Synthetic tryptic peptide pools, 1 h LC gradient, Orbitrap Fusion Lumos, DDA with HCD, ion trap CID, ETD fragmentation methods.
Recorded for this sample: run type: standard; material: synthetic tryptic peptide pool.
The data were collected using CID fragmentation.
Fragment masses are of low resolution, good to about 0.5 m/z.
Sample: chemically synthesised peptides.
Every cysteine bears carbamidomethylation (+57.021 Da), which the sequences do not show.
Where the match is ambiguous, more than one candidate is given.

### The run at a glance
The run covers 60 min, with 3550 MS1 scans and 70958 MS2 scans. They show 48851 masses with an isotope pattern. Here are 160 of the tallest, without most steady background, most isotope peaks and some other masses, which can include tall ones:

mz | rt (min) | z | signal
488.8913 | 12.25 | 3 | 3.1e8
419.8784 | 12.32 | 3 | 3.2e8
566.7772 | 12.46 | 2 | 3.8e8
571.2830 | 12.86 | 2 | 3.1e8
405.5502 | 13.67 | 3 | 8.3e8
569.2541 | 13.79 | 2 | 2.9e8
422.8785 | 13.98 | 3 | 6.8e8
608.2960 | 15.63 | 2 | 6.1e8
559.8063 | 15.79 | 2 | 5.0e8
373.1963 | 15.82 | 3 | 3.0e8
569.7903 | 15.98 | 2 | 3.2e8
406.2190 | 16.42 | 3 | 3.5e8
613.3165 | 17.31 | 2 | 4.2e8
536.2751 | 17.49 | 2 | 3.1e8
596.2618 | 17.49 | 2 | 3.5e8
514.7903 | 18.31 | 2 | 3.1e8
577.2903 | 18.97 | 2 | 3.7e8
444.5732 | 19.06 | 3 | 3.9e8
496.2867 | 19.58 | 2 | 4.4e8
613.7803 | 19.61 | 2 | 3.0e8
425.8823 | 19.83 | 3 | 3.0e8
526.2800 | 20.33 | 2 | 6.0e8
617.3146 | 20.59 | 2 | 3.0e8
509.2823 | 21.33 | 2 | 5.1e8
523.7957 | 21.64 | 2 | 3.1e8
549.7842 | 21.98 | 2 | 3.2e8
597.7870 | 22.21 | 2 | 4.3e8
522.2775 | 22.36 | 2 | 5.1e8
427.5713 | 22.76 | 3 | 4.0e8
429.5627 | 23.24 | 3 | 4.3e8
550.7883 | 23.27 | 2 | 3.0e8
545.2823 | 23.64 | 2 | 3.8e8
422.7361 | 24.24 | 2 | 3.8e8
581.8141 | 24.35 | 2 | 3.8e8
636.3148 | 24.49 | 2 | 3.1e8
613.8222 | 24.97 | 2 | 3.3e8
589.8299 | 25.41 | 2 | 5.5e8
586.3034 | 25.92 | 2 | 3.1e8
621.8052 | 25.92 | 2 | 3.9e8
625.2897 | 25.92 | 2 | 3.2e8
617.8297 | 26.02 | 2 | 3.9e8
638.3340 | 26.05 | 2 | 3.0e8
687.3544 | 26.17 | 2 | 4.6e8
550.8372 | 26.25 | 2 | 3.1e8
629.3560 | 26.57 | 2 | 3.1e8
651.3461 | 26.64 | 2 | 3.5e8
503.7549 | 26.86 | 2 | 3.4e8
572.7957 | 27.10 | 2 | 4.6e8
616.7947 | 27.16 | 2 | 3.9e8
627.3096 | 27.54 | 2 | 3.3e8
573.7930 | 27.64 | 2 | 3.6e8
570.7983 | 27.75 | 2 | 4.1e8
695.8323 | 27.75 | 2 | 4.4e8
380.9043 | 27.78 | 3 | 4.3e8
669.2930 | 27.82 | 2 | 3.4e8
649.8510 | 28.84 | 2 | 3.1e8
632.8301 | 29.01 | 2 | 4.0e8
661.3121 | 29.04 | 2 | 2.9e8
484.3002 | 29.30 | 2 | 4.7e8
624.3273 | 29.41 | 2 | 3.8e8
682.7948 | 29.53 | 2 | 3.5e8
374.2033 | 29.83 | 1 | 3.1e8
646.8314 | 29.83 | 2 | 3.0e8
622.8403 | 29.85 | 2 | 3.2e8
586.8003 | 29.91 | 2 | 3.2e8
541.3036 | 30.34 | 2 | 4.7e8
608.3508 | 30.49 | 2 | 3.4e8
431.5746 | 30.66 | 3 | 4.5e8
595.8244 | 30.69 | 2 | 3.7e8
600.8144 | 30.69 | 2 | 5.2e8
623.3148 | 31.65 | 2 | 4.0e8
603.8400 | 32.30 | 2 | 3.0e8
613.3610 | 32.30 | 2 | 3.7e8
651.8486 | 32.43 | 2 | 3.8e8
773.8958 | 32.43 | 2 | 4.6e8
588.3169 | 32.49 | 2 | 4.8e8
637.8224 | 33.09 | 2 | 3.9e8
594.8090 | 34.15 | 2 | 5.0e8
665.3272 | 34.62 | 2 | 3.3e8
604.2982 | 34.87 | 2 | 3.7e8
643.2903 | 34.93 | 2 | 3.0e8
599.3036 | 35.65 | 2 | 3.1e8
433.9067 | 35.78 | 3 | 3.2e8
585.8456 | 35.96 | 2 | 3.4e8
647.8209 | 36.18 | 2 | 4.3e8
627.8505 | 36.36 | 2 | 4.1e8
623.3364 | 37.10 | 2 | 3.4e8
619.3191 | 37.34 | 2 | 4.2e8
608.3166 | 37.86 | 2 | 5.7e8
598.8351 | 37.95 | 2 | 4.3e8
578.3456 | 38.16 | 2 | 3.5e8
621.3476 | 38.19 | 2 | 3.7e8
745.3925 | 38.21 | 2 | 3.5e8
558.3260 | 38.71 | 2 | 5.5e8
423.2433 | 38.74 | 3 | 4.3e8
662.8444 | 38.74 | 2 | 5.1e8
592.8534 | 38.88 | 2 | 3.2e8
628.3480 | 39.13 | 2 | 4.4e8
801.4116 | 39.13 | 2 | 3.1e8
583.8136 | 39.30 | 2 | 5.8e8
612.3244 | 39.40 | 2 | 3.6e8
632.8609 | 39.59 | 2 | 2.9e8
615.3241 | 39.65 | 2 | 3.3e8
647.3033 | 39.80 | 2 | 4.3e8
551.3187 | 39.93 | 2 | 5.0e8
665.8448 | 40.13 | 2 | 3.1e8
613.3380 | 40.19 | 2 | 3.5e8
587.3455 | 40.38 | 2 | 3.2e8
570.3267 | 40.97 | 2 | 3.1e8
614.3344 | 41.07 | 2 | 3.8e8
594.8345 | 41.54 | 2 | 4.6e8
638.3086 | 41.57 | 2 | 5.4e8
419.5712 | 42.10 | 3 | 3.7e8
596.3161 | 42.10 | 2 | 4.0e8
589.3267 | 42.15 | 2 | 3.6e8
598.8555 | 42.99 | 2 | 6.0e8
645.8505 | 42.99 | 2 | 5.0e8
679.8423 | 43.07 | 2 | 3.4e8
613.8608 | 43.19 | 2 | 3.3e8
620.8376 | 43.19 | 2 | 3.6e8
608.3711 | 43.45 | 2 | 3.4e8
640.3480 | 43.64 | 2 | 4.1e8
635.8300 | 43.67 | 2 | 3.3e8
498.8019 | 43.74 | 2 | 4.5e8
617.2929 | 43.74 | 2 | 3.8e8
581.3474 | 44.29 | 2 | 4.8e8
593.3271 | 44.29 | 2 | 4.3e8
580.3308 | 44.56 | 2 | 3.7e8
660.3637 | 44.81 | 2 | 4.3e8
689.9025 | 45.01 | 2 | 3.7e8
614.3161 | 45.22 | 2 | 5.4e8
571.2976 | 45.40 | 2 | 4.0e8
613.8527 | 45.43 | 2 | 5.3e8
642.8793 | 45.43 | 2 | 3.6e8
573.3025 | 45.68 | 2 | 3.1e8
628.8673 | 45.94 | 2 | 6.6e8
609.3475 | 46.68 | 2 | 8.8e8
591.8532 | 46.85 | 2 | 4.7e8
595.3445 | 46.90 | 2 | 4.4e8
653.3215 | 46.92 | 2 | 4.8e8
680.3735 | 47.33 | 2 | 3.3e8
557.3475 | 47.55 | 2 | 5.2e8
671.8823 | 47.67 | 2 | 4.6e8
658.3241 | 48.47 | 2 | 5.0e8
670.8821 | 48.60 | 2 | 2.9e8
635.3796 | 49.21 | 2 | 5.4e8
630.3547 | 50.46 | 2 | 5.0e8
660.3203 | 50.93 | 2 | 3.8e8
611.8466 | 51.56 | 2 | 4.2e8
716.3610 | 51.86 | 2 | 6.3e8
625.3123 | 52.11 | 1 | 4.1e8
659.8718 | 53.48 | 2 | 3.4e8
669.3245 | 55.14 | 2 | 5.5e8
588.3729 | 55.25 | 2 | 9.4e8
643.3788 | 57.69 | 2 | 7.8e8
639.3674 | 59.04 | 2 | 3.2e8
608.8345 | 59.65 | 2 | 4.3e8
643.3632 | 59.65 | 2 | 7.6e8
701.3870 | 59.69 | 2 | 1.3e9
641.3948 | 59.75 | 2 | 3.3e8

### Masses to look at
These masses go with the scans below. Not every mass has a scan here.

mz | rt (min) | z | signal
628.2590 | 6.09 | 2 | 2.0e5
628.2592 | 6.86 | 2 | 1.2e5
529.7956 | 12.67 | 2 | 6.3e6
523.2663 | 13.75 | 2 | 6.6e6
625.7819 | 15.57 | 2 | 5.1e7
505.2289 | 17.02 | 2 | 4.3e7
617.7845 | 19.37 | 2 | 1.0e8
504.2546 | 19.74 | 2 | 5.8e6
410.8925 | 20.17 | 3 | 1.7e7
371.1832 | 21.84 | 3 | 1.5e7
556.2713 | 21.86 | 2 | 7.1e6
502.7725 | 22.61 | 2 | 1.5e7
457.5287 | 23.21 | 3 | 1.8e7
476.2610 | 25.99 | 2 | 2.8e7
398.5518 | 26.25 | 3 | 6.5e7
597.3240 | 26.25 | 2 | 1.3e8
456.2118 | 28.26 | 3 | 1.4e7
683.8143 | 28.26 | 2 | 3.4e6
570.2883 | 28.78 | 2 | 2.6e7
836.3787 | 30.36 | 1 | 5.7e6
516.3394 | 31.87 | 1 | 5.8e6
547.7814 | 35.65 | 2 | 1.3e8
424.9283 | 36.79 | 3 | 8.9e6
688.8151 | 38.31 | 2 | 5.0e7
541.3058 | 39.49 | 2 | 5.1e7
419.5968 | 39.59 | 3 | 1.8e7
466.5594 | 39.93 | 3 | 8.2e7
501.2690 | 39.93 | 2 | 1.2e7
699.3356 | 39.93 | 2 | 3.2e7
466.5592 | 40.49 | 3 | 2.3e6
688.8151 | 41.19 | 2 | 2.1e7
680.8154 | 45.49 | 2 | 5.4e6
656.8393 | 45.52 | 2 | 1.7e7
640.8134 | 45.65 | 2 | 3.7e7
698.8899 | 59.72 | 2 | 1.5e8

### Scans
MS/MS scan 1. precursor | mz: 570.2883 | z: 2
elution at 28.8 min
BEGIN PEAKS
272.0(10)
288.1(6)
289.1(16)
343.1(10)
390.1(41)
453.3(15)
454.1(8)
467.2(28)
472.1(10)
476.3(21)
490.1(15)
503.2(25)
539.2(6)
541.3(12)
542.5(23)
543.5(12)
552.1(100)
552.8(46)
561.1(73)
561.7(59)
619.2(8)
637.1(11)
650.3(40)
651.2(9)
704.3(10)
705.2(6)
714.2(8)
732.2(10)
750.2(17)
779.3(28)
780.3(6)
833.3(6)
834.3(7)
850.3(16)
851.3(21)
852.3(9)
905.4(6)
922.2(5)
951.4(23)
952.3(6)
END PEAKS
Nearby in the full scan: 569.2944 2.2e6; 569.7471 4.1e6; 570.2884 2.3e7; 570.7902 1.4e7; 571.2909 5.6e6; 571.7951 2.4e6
Best hit: STTAEFLTNR
How sure: secure
Assigned peaks:
mz,ion
272.0,b3-H2O or y2-NH3
289.1,y2
343.1,b4-H2O
390.1,y3
472.1,b5-H2O
476.3,y8^2
490.1,b5
503.2,y4
561.1,precursor-H2O^2
619.2,b6-H2O
637.1,b6
650.3,y5
651.2,y5 13C
732.2,b7-H2O
750.2,b7
779.3,y6
780.3,y6 13C
834.3,b8-NH3
850.3,y7
851.3,b8
852.3,b8 13C
951.4,y8
952.3,y8 13C

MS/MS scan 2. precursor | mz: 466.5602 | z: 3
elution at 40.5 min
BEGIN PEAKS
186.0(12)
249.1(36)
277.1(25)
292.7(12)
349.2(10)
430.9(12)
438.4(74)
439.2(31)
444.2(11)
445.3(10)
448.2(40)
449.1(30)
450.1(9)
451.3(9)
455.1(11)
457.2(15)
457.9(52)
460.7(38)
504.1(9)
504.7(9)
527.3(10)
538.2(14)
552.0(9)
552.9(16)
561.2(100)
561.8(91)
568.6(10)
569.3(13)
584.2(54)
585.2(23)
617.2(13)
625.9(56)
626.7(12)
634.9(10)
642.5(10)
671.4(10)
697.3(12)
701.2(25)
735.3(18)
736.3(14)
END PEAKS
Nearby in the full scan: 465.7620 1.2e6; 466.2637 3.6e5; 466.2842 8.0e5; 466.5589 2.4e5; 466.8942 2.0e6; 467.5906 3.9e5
Best hit: FENFYIGWGHK
How sure: secure
Assigned peaks:
mz,ion
249.1,a2
277.1,b2
292.7,y5^2
349.2,y6^2
430.9,y7^2
460.7,precursor-H2O^3
504.7,y8^2
527.3,y4
538.2,b4
561.2,y9^2
584.2,y5
585.2,y5 13C
625.9,y10^2
697.3,y6
701.2,b5

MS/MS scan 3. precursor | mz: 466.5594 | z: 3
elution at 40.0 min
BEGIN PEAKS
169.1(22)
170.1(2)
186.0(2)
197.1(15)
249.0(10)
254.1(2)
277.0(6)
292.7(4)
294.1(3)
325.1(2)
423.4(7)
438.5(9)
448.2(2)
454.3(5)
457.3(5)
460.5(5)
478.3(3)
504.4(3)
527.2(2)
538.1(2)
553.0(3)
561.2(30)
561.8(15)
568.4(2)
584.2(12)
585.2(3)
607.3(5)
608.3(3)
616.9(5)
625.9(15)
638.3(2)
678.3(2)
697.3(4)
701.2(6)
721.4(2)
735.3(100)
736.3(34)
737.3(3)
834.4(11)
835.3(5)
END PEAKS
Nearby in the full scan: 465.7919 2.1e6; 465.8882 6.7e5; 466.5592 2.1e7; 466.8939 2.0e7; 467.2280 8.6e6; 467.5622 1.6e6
Same precursor as scan 2 and at about the same time. The peaks in common include that scan's b5, y4, y5, y5^2, y6, y8^2, y9^2 and y10^2.
Best hit: FENFYIGWGHK
How sure: secure
Assigned peaks:
mz,ion
249.0,a2
277.0,b2
292.7,y5^2
504.4,y8^2
527.2,y4
538.1,b4
561.2,y9^2
584.2,y5
585.2,y5 13C
625.9,y10^2
697.3,y6
701.2,b5

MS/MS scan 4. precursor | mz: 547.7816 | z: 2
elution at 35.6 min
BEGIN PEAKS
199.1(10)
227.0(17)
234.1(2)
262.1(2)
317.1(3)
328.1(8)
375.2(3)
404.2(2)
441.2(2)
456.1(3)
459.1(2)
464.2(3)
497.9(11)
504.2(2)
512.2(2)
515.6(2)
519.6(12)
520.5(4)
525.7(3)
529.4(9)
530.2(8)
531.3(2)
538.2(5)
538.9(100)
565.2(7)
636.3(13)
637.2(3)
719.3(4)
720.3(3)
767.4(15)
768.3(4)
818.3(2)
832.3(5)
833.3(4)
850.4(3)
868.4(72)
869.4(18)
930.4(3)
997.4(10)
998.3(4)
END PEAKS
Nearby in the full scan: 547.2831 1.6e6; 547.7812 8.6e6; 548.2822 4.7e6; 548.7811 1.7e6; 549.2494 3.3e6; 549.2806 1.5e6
Best hit: PETMATFGLK
How sure: secure
Assigned peaks:
mz,ion
199.1,a2
227.0,b2
317.1,y3
328.1,b3
375.2,y7-H2O^2
441.2,b4-H2O
459.1,b4
464.2,y4
512.2,b5-H2O
538.9,precursor-H2O^2
565.2,y5
636.3,y6
637.2,y6 13C
767.4,y7
768.3,y7 13C
818.3,b8-NH3
850.4,y8-H2O
868.4,y8
869.4,y8 13C
930.4,b9-H2O
997.4,y9
998.3,y9 13C

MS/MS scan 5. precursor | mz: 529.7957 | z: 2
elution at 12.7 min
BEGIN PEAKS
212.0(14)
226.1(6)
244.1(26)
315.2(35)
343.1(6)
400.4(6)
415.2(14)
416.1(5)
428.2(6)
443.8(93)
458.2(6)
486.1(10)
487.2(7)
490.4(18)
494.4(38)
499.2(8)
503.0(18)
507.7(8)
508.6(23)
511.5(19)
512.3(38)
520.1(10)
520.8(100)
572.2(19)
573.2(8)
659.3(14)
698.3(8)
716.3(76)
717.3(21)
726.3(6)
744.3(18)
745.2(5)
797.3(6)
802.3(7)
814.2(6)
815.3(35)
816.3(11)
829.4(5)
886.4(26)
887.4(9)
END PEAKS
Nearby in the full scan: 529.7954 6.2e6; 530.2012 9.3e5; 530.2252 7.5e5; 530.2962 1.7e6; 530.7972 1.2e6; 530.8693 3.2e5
Best hit: ATGLGSKEAPK
How sure: secure
Assigned peaks:
mz,ion
212.0,b3-H2O
226.1,y2-H2O
244.1,y2
315.2,y3
343.1,b4
415.2,y8^2
443.8,y9^2
494.4,y10^2
520.8,precursor-H2O^2
572.2,y5
573.2,y5 13C
659.3,y6
698.3,y7-H2O
716.3,y7
717.3,y7 13C
726.3,b8-H2O
744.3,b8
745.2,b8 13C
797.3,b9-H2O
815.3,b9
816.3,b9 13C
829.4,y8
886.4,y9
887.4,y9 13C

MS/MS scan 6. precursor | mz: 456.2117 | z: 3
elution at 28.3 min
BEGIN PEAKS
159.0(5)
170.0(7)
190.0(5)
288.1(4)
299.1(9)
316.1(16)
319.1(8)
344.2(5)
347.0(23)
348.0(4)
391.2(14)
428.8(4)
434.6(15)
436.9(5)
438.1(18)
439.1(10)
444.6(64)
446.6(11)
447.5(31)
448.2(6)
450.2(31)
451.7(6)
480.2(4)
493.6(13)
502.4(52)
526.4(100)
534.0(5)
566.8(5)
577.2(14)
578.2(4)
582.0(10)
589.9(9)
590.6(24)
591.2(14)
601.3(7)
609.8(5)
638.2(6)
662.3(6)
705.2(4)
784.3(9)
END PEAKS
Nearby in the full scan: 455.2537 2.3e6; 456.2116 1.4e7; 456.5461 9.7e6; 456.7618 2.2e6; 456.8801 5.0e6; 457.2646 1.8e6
Best hit: WEMSKQWSER
How sure: secure
Assigned peaks:
mz,ion
288.1,a2
299.1,b2-NH3
316.1,b2
344.2,y5-H2O^2
391.2,y3
450.2,precursor-H2O^3
451.7,y7-H2O^2
526.4,y8^2
577.2,y4
578.2,y4 13C
582.0,y9-H2O^2
590.6,y9^2
662.3,b5
705.2,y5

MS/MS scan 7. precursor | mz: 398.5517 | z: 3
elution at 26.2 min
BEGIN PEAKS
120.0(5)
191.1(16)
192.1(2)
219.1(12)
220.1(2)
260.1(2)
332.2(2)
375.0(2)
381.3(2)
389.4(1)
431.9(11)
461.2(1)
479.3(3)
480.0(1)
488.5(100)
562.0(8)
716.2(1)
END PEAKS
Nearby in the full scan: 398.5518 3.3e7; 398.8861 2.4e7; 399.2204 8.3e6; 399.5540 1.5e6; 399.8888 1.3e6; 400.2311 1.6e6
Best hit: AFLTKEDELK
How sure: secure
Assigned peaks:
mz,ion
120.0,imm F
191.1,a2
219.1,b2
260.1,y2
431.9,y7^2
479.3,y8-H2O^2
488.5,y8^2
562.0,y9^2

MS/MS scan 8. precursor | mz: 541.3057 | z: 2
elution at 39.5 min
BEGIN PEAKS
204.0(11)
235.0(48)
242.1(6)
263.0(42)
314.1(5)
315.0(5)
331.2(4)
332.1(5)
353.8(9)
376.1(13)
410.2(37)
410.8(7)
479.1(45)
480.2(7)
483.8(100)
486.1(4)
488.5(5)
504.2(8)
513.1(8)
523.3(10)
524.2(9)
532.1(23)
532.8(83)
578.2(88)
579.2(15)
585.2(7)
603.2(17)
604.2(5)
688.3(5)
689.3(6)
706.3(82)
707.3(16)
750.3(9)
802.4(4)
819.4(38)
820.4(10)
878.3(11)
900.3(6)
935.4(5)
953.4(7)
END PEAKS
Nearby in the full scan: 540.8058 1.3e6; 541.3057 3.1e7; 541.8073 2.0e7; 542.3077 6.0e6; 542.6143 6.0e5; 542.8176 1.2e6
Best hit: DFLKVFQGK
How sure: secure
Assigned peaks:
mz,ion
204.0,y2
235.0,a2
263.0,b2
314.1,y3-H2O
315.0,y3-NH3
332.1,y3
353.8,y6^2
376.1,b3
410.2,y7^2
479.1,y4
480.2,y4 13C
483.8,y8^2
486.1,b4-H2O
504.2,b4
532.1,precursor-H2O^2
578.2,y5
579.2,y5 13C
585.2,b5-H2O
603.2,b5
604.2,b5 13C
688.3,y6-H2O
689.3,y6-NH3
706.3,y6
707.3,y6 13C
750.3,b6
802.4,y7-NH3
819.4,y7
820.4,y7 13C
878.3,b7
935.4,b8

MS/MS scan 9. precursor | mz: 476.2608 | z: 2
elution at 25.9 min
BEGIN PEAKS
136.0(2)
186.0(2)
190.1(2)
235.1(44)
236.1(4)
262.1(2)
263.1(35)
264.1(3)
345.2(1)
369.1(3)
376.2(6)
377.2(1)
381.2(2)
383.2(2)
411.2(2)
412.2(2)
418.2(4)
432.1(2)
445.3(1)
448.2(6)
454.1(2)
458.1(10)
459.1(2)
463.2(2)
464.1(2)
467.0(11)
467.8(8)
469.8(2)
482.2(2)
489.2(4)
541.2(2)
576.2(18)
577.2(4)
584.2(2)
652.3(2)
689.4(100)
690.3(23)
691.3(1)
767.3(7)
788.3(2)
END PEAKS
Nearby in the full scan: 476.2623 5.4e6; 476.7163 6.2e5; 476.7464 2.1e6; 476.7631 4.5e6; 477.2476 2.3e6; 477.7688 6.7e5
Best hit: YVLSAGVDK
How sure: secure
Assigned peaks:
mz,ion
235.1,a2
262.1,y2
263.1,b2
376.2,b3
377.2,b3 13C
418.2,y4
463.2,b4
467.0,precursor-H2O^2
489.2,y5
576.2,y6
577.2,y6 13C
689.4,y7

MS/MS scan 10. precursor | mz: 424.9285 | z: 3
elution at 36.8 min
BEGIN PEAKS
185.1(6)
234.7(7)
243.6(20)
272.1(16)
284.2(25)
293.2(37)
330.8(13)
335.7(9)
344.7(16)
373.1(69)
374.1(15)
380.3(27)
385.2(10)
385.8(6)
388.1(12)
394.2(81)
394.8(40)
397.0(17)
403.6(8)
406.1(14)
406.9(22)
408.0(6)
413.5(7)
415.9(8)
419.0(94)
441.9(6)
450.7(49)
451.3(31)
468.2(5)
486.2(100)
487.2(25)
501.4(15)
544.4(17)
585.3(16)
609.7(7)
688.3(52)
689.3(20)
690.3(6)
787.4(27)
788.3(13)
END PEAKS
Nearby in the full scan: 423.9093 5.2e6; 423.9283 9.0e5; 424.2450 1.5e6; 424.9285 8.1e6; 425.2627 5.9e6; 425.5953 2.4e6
Best hit: M[Oxidation]VKLSIVLTPR
How sure: probable
Assigned peaks:
mz,ion
243.6,y4^2
272.1,y2
284.2,y5-H2O^2
293.2,y5^2
335.7,b6-H2O^2
344.7,b6^2
373.1,y3
374.1,y3 13C
394.2,b7^2
419.0,precursor-H2O^3
441.9,b8-H2O^2
450.7,b8^2
468.2,y4-H2O
486.2,y4
487.2,y4 13C
501.4,b9^2
585.3,y5
688.3,b6
689.3,b6 13C
787.4,b7
788.3,b7 13C

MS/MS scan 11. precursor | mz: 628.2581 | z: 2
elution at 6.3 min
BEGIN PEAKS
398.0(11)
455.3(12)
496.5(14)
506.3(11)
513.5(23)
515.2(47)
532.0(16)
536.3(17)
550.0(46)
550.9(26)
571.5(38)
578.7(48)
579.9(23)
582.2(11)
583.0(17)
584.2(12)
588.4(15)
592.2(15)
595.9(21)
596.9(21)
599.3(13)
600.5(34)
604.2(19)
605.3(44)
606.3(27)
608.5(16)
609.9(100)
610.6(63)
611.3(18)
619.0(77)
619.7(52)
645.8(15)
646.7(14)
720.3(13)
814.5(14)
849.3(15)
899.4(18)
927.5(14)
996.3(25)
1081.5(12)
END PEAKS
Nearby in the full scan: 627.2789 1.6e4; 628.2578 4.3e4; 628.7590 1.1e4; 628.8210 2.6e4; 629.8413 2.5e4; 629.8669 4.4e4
Best hit: VCM[Oxidation]ESPGATCK
How sure: secure
Assigned peaks:
mz,ion
536.3,y5 or b4
578.7,y10^2
619.0,precursor-H2O^2
720.3,y7 or b6
849.3,y8
996.3,y9

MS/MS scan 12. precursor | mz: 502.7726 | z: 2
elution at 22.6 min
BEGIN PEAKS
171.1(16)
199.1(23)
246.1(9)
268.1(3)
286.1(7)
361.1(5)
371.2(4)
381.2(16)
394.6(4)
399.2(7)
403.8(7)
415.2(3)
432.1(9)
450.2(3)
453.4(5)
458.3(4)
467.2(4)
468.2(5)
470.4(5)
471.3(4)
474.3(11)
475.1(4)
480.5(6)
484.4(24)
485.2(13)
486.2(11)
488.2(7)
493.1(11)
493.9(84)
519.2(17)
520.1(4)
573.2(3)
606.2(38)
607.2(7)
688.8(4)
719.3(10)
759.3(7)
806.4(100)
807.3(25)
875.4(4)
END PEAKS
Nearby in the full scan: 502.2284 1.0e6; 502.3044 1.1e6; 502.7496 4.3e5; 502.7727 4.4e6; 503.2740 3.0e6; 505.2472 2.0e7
Best hit: VVSLSSADAR
How sure: secure
Assigned peaks:
mz,ion
171.1,a2
199.1,b2
246.1,y2
268.1,b3-H2O
286.1,b3
361.1,y3
371.2,a4
381.2,b4-H2O
399.2,b4
403.8,y8^2
415.2,y4-NH3
432.1,y4
453.4,y9^2
458.3,a5
468.2,b5-H2O
493.9,precursor-H2O^2
519.2,y5
520.1,y5 13C
573.2,b6
606.2,y6
607.2,y6 13C
719.3,y7
759.3,b8
806.4,y8
807.3,y8 13C

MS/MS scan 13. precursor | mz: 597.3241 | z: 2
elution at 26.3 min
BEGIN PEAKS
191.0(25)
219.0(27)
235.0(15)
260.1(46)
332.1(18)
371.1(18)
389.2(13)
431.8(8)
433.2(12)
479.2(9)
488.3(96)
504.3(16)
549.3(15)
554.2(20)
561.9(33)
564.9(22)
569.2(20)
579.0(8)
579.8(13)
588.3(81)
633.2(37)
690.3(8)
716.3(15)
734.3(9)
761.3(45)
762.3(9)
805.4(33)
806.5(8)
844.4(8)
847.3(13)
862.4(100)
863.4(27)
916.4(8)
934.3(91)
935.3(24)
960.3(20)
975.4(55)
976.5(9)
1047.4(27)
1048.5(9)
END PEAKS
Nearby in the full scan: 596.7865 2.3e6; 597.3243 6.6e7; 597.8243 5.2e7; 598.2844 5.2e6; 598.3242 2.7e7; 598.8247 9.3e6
Same neutral mass as scan 7, in a different charge state and at about the same time. The peaks in common include that scan's b2, y2, y7^2, y8^2 and y9^2.
Best hit: AFLTKEDELK
How sure: secure
Assigned peaks:
mz,ion
191.0,a2
219.0,b2
260.1,y2
332.1,b3
371.1,y3-H2O
389.2,y3
431.8,y7^2
433.2,b4
479.2,y8-H2O^2
488.3,y8^2
504.3,y4
561.9,y9^2
588.3,precursor-H2O^2
633.2,y5
690.3,b6
761.3,y6
762.3,y6 13C
805.4,b7
806.5,b7 13C
844.4,y7-H2O
862.4,y7
863.4,y7 13C
916.4,b8-H2O
934.3,b8
935.3,b8 13C
975.4,y8
976.5,y8 13C
1047.4,b9
1048.5,b9 13C

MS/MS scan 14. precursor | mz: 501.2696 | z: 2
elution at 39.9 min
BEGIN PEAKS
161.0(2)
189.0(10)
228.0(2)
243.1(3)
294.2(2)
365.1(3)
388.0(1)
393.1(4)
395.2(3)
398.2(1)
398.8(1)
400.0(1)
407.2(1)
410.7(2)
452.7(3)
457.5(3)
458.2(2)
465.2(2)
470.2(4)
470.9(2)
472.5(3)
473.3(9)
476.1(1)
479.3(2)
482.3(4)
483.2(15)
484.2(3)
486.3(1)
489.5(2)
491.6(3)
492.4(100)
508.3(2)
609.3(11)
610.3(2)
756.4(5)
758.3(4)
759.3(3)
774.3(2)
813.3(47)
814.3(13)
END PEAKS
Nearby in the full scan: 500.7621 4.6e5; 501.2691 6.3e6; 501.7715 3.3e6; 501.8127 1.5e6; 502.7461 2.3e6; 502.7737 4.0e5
Best hit: STGFTLTFK
How sure: secure
Assigned peaks:
mz,ion
161.0,a2
189.0,b2
228.0,b3-H2O
294.2,y2
365.1,a4
393.1,b4
395.2,y3
476.1,b5-H2O
492.4,precursor-H2O^2
508.3,y4
609.3,y5
610.3,y5 13C
756.4,y6
813.3,y7
814.3,y7 13C

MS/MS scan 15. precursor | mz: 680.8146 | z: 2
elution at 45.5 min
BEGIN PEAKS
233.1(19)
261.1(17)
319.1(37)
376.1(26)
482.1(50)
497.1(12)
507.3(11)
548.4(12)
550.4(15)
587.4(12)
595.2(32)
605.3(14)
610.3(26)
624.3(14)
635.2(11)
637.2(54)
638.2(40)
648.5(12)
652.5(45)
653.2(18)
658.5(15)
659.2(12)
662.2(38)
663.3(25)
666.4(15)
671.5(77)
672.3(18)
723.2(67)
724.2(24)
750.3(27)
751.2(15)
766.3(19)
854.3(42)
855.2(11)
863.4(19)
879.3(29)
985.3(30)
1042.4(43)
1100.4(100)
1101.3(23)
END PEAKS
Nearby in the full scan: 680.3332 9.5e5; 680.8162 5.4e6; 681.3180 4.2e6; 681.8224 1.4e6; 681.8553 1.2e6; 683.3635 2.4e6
Best hit: FLDMMQIYDGK
How sure: secure
Assigned peaks:
mz,ion
233.1,a2
261.1,b2
319.1,y3
376.1,b3
482.1,y4
507.3,b4
595.2,y5
671.5,precursor-H2O^2
723.2,y6
724.2,y6 13C
766.3,b6
854.3,y7
855.2,y7 13C
879.3,b7
985.3,y8
1042.4,b8
1100.4,y9
1101.3,y9 13C

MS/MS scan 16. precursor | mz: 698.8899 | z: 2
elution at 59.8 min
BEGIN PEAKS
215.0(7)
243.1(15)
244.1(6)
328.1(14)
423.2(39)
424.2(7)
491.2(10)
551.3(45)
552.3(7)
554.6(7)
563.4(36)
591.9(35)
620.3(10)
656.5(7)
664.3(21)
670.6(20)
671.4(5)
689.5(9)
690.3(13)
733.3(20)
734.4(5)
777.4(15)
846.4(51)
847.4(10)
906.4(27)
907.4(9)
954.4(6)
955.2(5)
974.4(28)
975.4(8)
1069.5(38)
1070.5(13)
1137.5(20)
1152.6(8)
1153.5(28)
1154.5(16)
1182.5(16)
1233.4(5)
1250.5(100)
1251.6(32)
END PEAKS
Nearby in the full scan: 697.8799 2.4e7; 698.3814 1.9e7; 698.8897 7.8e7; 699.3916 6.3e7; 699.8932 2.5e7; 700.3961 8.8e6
Best hit: DVLYELLQYIK
How sure: secure
Assigned peaks:
mz,ion
215.0,b2
243.1,y2-NH3
328.1,b3
423.2,y3
424.2,y3 13C
491.2,b4
551.3,y4
552.3,y4 13C
591.9,y9^2
620.3,b5
664.3,y5
733.3,b6
734.4,b6 13C
777.4,y6
846.4,b7
847.4,b7 13C
906.4,y7
907.4,y7 13C
974.4,b8
975.4,b8 13C
1069.5,y8
1070.5,y8 13C
1137.5,b9
1182.5,y9
1233.4,b10-NH3
1250.5,b10
1251.6,b10 13C

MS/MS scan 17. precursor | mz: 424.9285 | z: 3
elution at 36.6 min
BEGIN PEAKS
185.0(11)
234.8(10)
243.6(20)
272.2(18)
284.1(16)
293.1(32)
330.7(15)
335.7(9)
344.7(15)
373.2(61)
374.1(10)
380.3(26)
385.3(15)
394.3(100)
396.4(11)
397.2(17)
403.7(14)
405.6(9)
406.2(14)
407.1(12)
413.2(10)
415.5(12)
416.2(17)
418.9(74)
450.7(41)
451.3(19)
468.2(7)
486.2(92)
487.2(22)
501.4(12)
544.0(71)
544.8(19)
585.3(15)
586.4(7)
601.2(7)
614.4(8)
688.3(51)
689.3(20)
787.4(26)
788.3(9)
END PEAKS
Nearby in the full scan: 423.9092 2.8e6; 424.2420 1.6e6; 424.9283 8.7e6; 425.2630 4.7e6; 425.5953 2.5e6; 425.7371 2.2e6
The same precursor as scan 10 and at about the same time. Shared peaks include scan 10's b8^2, b9^2, y2, y3, y4, y4^2, y5 and y5^2.
Best hit: M[Oxidation]VKLSIVLTPR
How sure: probable
Assigned peaks:
mz,ion
243.6,y4^2
272.2,y2
293.1,y5^2
335.7,b6-H2O^2
344.7,b6^2
373.2,y3
374.1,y3 13C
385.3,b7-H2O^2
394.3,b7^2
418.9,precursor-H2O^3
450.7,b8^2
468.2,y4-H2O
486.2,y4
487.2,y4 13C
501.4,b9^2
585.3,y5
586.4,y5 13C
688.3,b6
689.3,b6 13C
787.4,b7
788.3,b7 13C

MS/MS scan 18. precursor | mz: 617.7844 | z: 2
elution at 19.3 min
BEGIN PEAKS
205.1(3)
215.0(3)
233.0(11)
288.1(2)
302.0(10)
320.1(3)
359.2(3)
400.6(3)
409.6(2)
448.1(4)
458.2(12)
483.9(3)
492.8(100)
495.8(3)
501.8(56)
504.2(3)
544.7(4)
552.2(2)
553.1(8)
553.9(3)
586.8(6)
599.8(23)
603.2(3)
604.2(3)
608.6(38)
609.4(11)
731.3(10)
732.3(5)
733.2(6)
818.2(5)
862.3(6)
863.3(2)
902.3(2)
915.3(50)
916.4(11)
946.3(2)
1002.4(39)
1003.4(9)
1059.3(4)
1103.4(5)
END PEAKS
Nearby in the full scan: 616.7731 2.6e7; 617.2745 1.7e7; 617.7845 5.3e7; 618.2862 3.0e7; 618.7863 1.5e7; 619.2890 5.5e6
Best hit: MTSPSPSVDADK
How sure: secure
Assigned peaks:
mz,ion
205.1,a2
215.0,b2-H2O
233.0,b2
302.0,b3-H2O
320.1,b3
400.6,y8-H2O^2
409.6,y8^2
448.1,y4
458.2,y9^2
492.8,y10-H2O^2
501.8,y10^2
504.2,b5
552.2,y11^2
608.6,precursor-H2O^2
731.3,y7
732.3,y7 13C
818.2,y8
902.3,b9
915.3,y9
916.4,y9 13C
1002.4,y10
1003.4,y10 13C
1103.4,y11

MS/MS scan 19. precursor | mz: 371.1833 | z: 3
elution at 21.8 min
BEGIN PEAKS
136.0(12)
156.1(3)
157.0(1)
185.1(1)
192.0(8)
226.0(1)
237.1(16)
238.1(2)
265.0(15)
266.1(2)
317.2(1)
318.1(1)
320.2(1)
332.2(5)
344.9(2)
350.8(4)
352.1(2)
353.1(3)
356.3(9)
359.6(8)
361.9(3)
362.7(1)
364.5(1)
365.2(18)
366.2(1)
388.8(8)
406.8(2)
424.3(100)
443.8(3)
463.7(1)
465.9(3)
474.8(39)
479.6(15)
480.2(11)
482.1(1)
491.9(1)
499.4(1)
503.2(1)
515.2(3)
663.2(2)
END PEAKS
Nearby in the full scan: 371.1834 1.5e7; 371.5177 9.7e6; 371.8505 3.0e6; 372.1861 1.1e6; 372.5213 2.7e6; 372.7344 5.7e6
Best hit: YTALCHPLH
How sure: secure
Assigned peaks:
mz,ion
136.0,imm Y
156.1,y1
237.1,a2
265.0,b2
332.2,y5^2
388.8,y6^2
424.3,y7^2
465.9,y8-H2O^2
474.8,y8^2
663.2,y5

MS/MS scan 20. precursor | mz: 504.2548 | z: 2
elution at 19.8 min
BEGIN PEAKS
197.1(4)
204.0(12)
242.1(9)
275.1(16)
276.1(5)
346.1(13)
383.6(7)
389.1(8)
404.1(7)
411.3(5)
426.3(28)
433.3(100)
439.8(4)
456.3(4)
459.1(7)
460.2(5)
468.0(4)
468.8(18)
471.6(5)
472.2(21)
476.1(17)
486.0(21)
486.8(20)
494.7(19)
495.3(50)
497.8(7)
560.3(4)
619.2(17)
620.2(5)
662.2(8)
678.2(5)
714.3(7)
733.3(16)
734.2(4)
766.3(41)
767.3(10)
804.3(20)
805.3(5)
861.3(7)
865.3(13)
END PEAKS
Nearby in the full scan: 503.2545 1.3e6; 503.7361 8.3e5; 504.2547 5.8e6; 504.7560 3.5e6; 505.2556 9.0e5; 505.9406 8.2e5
Best hit: unidentified

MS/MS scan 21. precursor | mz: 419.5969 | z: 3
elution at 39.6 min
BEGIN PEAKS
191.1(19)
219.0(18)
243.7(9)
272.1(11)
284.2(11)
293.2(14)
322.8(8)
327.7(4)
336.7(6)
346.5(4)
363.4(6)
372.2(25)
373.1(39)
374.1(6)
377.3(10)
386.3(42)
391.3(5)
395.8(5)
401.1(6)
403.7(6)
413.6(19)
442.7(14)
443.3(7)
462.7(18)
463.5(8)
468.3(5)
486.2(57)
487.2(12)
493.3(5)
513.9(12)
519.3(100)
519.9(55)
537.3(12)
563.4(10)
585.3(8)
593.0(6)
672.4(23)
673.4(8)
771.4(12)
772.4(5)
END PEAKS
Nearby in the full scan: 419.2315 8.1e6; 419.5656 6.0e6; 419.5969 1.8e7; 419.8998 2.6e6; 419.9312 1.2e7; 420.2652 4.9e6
Compared with scan 10, the neutral mass is about 15.99 Da lighter. The peaks in common include scan 10's y2, y3, y4, y4^2, y5 and y5^2. Shifted by that mass, divided by the ion's charge: that scan's b6 to 672.4, b6^2 to 336.7, b7 to 771.4, b7^2 to 386.3, b8^2 to 442.7.
Best hit: MVKLSIVLTPR
How sure: secure
Assigned peaks:
mz,ion
243.7,y4^2
272.1,y2
284.2,y5-H2O^2
293.2,y5^2
327.7,b6-H2O^2
336.7,b6^2
373.1,y3
374.1,y3 13C
377.3,b7-H2O^2
386.3,b7^2
413.6,precursor-H2O^3
442.7,b8^2
468.3,y4-H2O
486.2,y4
487.2,y4 13C
493.3,b9^2
513.9,y9^2
563.4,y10^2
585.3,y5
672.4,b6
673.4,b6 13C
771.4,b7
772.4,b7 13C

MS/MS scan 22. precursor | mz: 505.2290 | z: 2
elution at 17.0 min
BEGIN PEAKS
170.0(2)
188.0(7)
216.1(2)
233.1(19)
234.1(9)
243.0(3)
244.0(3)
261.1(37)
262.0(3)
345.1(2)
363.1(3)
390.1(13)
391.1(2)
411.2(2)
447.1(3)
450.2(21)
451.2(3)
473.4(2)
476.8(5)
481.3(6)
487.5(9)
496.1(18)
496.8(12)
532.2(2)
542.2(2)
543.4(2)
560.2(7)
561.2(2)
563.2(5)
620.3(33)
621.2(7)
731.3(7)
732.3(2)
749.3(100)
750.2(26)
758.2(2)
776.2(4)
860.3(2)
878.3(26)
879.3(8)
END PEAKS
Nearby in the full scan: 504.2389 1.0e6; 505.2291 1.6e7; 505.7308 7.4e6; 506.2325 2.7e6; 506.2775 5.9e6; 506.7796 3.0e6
Best hit: MEEGLSESK
How sure: secure
Assigned peaks:
mz,ion
233.1,a2
234.1,y2
243.0,b2-H2O
244.0,b2-NH3
261.1,b2
363.1,y3
390.1,b3
391.1,b3 13C
447.1,b4
450.2,y4
451.2,y4 13C
496.1,precursor-H2O^2
532.2,a5
542.2,b5-H2O
560.2,b5
561.2,b5 13C
563.2,y5
620.3,y6
621.2,y6 13C
731.3,y7-H2O
749.3,y7
750.2,y7 13C
758.2,b7-H2O
776.2,b7
860.3,y8-H2O
878.3,y8
879.3,y8 13C

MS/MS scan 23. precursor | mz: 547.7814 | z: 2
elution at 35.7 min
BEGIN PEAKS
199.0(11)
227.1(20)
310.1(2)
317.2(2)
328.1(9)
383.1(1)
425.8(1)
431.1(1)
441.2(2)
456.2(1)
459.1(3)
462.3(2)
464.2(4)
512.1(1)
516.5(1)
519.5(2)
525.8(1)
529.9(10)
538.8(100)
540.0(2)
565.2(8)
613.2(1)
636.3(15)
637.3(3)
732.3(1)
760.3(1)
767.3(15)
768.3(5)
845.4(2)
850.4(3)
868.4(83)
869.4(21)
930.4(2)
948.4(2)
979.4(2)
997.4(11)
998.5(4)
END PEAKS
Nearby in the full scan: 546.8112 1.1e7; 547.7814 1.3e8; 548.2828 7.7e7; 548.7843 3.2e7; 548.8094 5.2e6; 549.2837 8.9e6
The same precursor as scan 4 and at about the same time. Recurring here: scan 4's b4, y3, y4, y5, y6, y7, y8 and y9.
Best hit: PETMATFGLK
How sure: secure
Assigned peaks:
mz,ion
199.0,a2
227.1,b2
317.2,y3
328.1,b3
459.1,b4
464.2,y4
512.1,b5-H2O
538.8,precursor-H2O^2
565.2,y5
613.2,b6-H2O
636.3,y6
637.3,y6 13C
767.3,y7
768.3,y7 13C
850.4,y8-H2O
868.4,y8
869.4,y8 13C
930.4,b9-H2O
997.4,y9
998.5,y9 13C

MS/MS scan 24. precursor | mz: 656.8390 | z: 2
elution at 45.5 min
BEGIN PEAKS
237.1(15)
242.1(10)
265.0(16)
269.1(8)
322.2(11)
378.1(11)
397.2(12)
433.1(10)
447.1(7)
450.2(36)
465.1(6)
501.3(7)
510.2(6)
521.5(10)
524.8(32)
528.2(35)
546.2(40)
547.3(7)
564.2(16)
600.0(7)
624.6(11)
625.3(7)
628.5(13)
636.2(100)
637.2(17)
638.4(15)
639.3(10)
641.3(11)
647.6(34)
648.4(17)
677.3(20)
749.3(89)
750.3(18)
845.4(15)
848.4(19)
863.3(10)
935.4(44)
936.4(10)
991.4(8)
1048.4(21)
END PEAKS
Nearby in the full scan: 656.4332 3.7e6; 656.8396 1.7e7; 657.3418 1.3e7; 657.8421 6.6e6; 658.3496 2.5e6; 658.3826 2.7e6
Best hit: TYLSVLWQM[Oxidation]R
How sure: secure
Assigned peaks:
mz,ion
237.1,a2
265.0,b2
322.2,y2
378.1,b3
433.1,y3-NH3
447.1,b4-H2O
450.2,y3
465.1,b4
524.8,y8^2
546.2,b5-H2O
547.3,b5-H2O 13C
564.2,b5
636.2,y4
637.2,y4 13C
647.6,precursor-H2O^2
677.3,b6
749.3,y5
750.3,y5 13C
845.4,b7-H2O
848.4,y6
863.3,b7
935.4,y7
936.4,y7 13C
991.4,b8
1048.4,y8

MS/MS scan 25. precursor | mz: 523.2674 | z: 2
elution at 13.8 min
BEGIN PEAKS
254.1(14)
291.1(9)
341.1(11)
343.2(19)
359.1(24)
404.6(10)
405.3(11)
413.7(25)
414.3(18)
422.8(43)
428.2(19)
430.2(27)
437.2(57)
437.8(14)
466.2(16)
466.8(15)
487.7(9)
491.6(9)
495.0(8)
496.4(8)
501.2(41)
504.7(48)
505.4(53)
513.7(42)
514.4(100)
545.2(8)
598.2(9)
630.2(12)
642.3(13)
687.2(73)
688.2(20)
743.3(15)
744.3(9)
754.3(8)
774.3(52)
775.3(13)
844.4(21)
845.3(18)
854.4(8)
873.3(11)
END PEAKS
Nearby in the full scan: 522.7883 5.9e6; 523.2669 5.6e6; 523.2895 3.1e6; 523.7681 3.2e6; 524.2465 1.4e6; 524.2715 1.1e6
Best hit: ATVSGEASPAR
How sure: secure
Assigned peaks:
mz,ion
254.1,b3-H2O
341.1,b4-H2O
343.2,y3
359.1,b4
430.2,y4
437.2,y9^2
487.7,y10^2
501.2,y5
514.4,precursor-H2O^2
545.2,b6
598.2,b7-H2O
630.2,y6
687.2,y7
688.2,y7 13C
774.3,y8
775.3,y8 13C
854.4,b10-NH3
873.3,y9

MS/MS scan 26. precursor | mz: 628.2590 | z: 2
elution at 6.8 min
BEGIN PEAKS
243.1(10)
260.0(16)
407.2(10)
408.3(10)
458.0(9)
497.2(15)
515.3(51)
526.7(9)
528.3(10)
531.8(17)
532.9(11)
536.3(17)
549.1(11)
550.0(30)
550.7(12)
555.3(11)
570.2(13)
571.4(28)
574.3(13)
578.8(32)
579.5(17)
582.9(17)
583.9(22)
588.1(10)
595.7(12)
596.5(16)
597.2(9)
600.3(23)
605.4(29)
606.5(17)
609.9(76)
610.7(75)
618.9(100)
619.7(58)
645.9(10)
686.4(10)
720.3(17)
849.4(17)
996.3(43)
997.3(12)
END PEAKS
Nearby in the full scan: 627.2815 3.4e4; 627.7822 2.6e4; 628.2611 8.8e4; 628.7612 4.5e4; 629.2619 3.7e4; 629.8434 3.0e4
The same precursor as scan 11. Shared peaks include that scan's y8, y9 and y10^2.
Best hit: VCM[Oxidation]ESPGATCK
How sure: secure
Assigned peaks:
mz,ion
260.0,b2
407.2,b3
408.3,y3
536.3,y5 or b4
578.8,y10^2
618.9,precursor-H2O^2
720.3,y7 or b6
849.4,y8
996.3,y9
997.3,y9 13C

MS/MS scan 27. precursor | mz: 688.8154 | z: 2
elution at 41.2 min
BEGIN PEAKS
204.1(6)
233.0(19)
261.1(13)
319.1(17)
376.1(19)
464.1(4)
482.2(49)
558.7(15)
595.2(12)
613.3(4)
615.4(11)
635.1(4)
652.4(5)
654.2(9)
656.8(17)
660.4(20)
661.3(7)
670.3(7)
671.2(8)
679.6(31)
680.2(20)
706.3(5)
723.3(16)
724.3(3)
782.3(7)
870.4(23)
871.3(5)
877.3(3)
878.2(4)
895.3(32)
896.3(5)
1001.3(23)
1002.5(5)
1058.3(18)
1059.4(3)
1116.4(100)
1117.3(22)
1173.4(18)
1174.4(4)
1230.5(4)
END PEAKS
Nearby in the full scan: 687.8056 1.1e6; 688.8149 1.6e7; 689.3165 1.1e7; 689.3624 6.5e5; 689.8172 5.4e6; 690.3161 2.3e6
Against scan 15, the neutral mass is about 16.00 Da heavier. The peaks in common include scan 15's b2, b3, y3, y4, y5 and y6. Shifted by that mass: that scan's b6 to 782.3, b7 to 895.3, b8 to 1058.3, y7 to 870.4, y8 to 1001.3.
Best hit: FLDMM[Oxidation]QIYDGK
How sure: probable
Assigned peaks:
mz,ion
204.1,y2
233.0,a2
261.1,b2
319.1,y3
376.1,b3
464.1,y4-H2O
482.2,y4
558.7,y9^2
595.2,y5
615.4,y10^2
654.2,b5
679.6,precursor-H2O^2
706.3,y6-NH3
723.3,y6
724.3,y6 13C
782.3,b6
870.4,y7
871.3,y7 13C
877.3,b7-H2O
878.2,b7-NH3
895.3,b7
896.3,b7 13C
1001.3,y8
1002.5,y8 13C
1058.3,b8
1059.4,b8 13C
1116.4,y9
1117.3,y9 13C
1173.4,b9
1174.4,b9 13C
1230.5,b10

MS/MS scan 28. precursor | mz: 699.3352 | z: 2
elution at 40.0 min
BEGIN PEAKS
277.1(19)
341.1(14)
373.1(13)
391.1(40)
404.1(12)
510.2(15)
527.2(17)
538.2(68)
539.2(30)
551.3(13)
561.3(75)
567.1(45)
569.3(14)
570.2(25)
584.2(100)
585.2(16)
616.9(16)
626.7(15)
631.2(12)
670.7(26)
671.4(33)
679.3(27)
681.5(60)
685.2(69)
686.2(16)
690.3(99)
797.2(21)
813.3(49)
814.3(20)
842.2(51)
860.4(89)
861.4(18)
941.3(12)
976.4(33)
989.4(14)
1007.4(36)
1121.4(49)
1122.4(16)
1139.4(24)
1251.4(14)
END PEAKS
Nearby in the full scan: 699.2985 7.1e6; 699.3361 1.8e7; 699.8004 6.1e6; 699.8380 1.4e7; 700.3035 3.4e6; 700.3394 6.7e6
The same neutral mass as scan 3, in a different charge state and at about the same time. Shared peaks include that scan's b2, b4, y4, y5 and y9^2.
Best hit: FENFYIGWGHK
How sure: secure
Assigned peaks:
mz,ion
277.1,b2
341.1,y3
373.1,b3-H2O
391.1,b3
510.2,a4 or y4-NH3
527.2,y4
538.2,b4
539.2,b4 13C
561.3,y9^2
584.2,y5
585.2,y5 13C
616.9,y10-H2O^2
679.3,y6-H2O
690.3,precursor-H2O^2
797.2,b6-NH3
860.4,y7
861.4,y7 13C
1007.4,y8
1121.4,y9
1122.4,y9 13C
1251.4,b10

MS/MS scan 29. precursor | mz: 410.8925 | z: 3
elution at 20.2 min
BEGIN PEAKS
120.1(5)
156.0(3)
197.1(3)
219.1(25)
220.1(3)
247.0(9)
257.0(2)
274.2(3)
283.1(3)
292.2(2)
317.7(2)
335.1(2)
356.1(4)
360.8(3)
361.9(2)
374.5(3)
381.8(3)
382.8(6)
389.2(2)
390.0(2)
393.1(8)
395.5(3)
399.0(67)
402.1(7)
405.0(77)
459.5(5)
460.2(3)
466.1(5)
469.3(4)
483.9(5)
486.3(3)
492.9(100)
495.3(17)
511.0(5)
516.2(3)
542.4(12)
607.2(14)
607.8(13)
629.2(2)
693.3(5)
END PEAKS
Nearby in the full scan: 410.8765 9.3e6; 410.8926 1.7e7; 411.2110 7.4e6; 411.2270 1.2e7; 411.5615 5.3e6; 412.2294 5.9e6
Best hit: FVYKSHLVTH
How sure: secure
Assigned peaks:
mz,ion
156.0,y1
219.1,a2
247.0,b2
257.0,y2
356.1,y3
381.8,b6^2
405.0,precursor-H2O^3
469.3,y4
492.9,y8^2
542.4,y9^2
607.2,b5-H2O
693.3,y6

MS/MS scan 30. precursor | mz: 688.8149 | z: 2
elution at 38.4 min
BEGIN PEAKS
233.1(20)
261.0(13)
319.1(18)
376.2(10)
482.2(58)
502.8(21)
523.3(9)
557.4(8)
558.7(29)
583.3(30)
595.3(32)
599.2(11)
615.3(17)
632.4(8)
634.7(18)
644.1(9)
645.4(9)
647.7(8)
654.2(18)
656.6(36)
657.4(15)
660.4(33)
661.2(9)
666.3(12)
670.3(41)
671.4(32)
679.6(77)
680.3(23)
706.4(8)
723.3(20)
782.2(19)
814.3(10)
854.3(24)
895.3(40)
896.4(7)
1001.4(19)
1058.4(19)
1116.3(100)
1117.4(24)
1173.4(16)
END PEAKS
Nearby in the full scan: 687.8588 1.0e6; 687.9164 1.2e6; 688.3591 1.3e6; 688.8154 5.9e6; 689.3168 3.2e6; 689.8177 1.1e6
The same precursor as scan 27, but 3 min earlier. A modification may sit on another residue here, which would move the fragments between the two sites. The peaks in common include scan 27's y3, y4, y5, y6, y8, y9, y9^2 and y10^2.
Best hit: FLDM[Oxidation]MQIYDGK
How sure: secure
Assigned peaks:
mz,ion
233.1,a2
261.0,b2
319.1,y3
376.2,b3
482.2,y4
523.3,b4
558.7,y9^2
595.3,y5
615.3,y10^2
654.2,b5
679.6,precursor-H2O^2
706.4,y6-NH3
723.3,y6
782.2,b6
854.3,y7
895.3,b7
896.4,b7 13C
1001.4,y8
1058.4,b8
1116.3,y9
1117.4,y9 13C
1173.4,b9

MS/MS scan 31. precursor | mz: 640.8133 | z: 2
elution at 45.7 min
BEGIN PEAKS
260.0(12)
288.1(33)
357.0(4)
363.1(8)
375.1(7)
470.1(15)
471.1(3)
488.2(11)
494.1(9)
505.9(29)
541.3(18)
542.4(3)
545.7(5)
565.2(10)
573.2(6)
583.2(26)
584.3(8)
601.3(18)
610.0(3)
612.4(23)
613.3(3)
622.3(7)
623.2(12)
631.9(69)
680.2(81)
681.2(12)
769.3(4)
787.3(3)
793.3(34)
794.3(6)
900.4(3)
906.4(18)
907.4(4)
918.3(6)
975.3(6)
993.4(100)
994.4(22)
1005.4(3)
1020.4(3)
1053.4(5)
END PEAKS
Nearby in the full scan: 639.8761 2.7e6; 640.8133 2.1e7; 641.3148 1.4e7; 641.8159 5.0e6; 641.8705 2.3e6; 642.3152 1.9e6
Best hit: TWSLLGEMSEK
How sure: secure
Assigned peaks:
mz,ion
260.0,a2
288.1,b2
357.0,b3-H2O
363.1,y3
375.1,b3
470.1,b4-H2O
488.2,b4
494.1,y4
573.2,a5
583.2,b5-H2O
584.3,b5-H2O 13C
601.3,b5
623.2,y5
631.9,precursor-H2O^2
680.2,y6
681.2,y6 13C
769.3,b7-H2O
787.3,b7
793.3,y7
794.3,y7 13C
900.4,b8-H2O
906.4,y8
907.4,y8 13C
918.3,b8
975.3,y9-H2O
993.4,y9
994.4,y9 13C
1005.4,b9

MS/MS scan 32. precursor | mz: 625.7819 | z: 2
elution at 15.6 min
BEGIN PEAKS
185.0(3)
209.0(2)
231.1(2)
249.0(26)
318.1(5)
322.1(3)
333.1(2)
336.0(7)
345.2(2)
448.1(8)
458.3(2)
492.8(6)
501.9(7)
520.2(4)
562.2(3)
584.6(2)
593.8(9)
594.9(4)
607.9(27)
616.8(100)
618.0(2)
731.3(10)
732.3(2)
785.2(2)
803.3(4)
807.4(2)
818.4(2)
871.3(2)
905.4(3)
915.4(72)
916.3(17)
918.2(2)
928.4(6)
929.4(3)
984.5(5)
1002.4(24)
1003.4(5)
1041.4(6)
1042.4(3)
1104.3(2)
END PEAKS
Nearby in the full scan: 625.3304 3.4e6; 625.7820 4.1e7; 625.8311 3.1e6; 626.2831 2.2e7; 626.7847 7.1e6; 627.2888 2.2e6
Compared with scan 18, this peptide measures about 15.99 Da heavier. Shared peaks include scan 18's y4, y7, y8, y9, y10 and y10^2. Moved by the same mass: that scan's b2 to 249.0, b3 to 336.0, b5 to 520.2, b9 to 918.2.
Best hit: M[Oxidation]TSPSPSVDADK
How sure: secure
Assigned peaks:
mz,ion
231.1,b2-H2O
249.0,b2
318.1,b3-H2O
333.1,y3
336.0,b3
448.1,y4
492.8,y10-H2O^2
501.9,y10^2
520.2,b5
616.8,precursor-H2O^2
731.3,y7
732.3,y7 13C
785.2,b8-H2O
803.3,b8
818.4,y8
915.4,y9
916.3,y9 13C
918.2,b9
984.5,y10-H2O
1002.4,y10
1003.4,y10 13C
1104.3,b11

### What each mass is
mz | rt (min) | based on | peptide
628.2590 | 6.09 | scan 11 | VCM[Oxidation]ESPGATCK
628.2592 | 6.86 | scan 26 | VCM[Oxidation]ESPGATCK
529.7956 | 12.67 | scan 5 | ATGLGSKEAPK
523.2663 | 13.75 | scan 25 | ATVSGEASPAR
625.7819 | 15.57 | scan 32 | M[Oxidation]TSPSPSVDADK
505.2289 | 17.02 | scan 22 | MEEGLSESK
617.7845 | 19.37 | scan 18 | MTSPSPSVDADK
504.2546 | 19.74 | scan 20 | unknown
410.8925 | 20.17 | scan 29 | FVYKSHLVTH
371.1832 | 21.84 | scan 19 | YTALCHPLH
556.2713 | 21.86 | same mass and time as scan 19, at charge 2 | YTALCHPLH
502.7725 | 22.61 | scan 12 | VVSLSSADAR
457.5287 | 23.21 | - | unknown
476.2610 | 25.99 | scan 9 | YVLSAGVDK
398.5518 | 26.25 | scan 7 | AFLTKEDELK
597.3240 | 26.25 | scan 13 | AFLTKEDELK
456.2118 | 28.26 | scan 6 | WEMSKQWSER
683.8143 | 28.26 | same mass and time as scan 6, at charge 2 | WEMSKQWSER
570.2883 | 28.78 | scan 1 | STTAEFLTNR
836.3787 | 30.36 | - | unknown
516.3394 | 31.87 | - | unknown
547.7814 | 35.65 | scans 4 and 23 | PETMATFGLK
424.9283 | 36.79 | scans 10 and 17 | M[Oxidation]VKLSIVLTPR
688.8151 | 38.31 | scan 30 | FLDM[Oxidation]MQIYDGK
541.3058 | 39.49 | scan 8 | DFLKVFQGK
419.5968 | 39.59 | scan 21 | MVKLSIVLTPR
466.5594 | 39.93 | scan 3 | FENFYIGWGHK
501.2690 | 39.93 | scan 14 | STGFTLTFK
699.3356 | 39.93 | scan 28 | FENFYIGWGHK
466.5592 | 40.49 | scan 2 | FENFYIGWGHK
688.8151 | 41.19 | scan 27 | FLDMM[Oxidation]QIYDGK
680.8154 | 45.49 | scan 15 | FLDMMQIYDGK
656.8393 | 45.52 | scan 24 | TYLSVLWQM[Oxidation]R
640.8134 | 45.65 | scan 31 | TWSLLGEMSEK
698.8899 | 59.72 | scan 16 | DVLYELLQYIK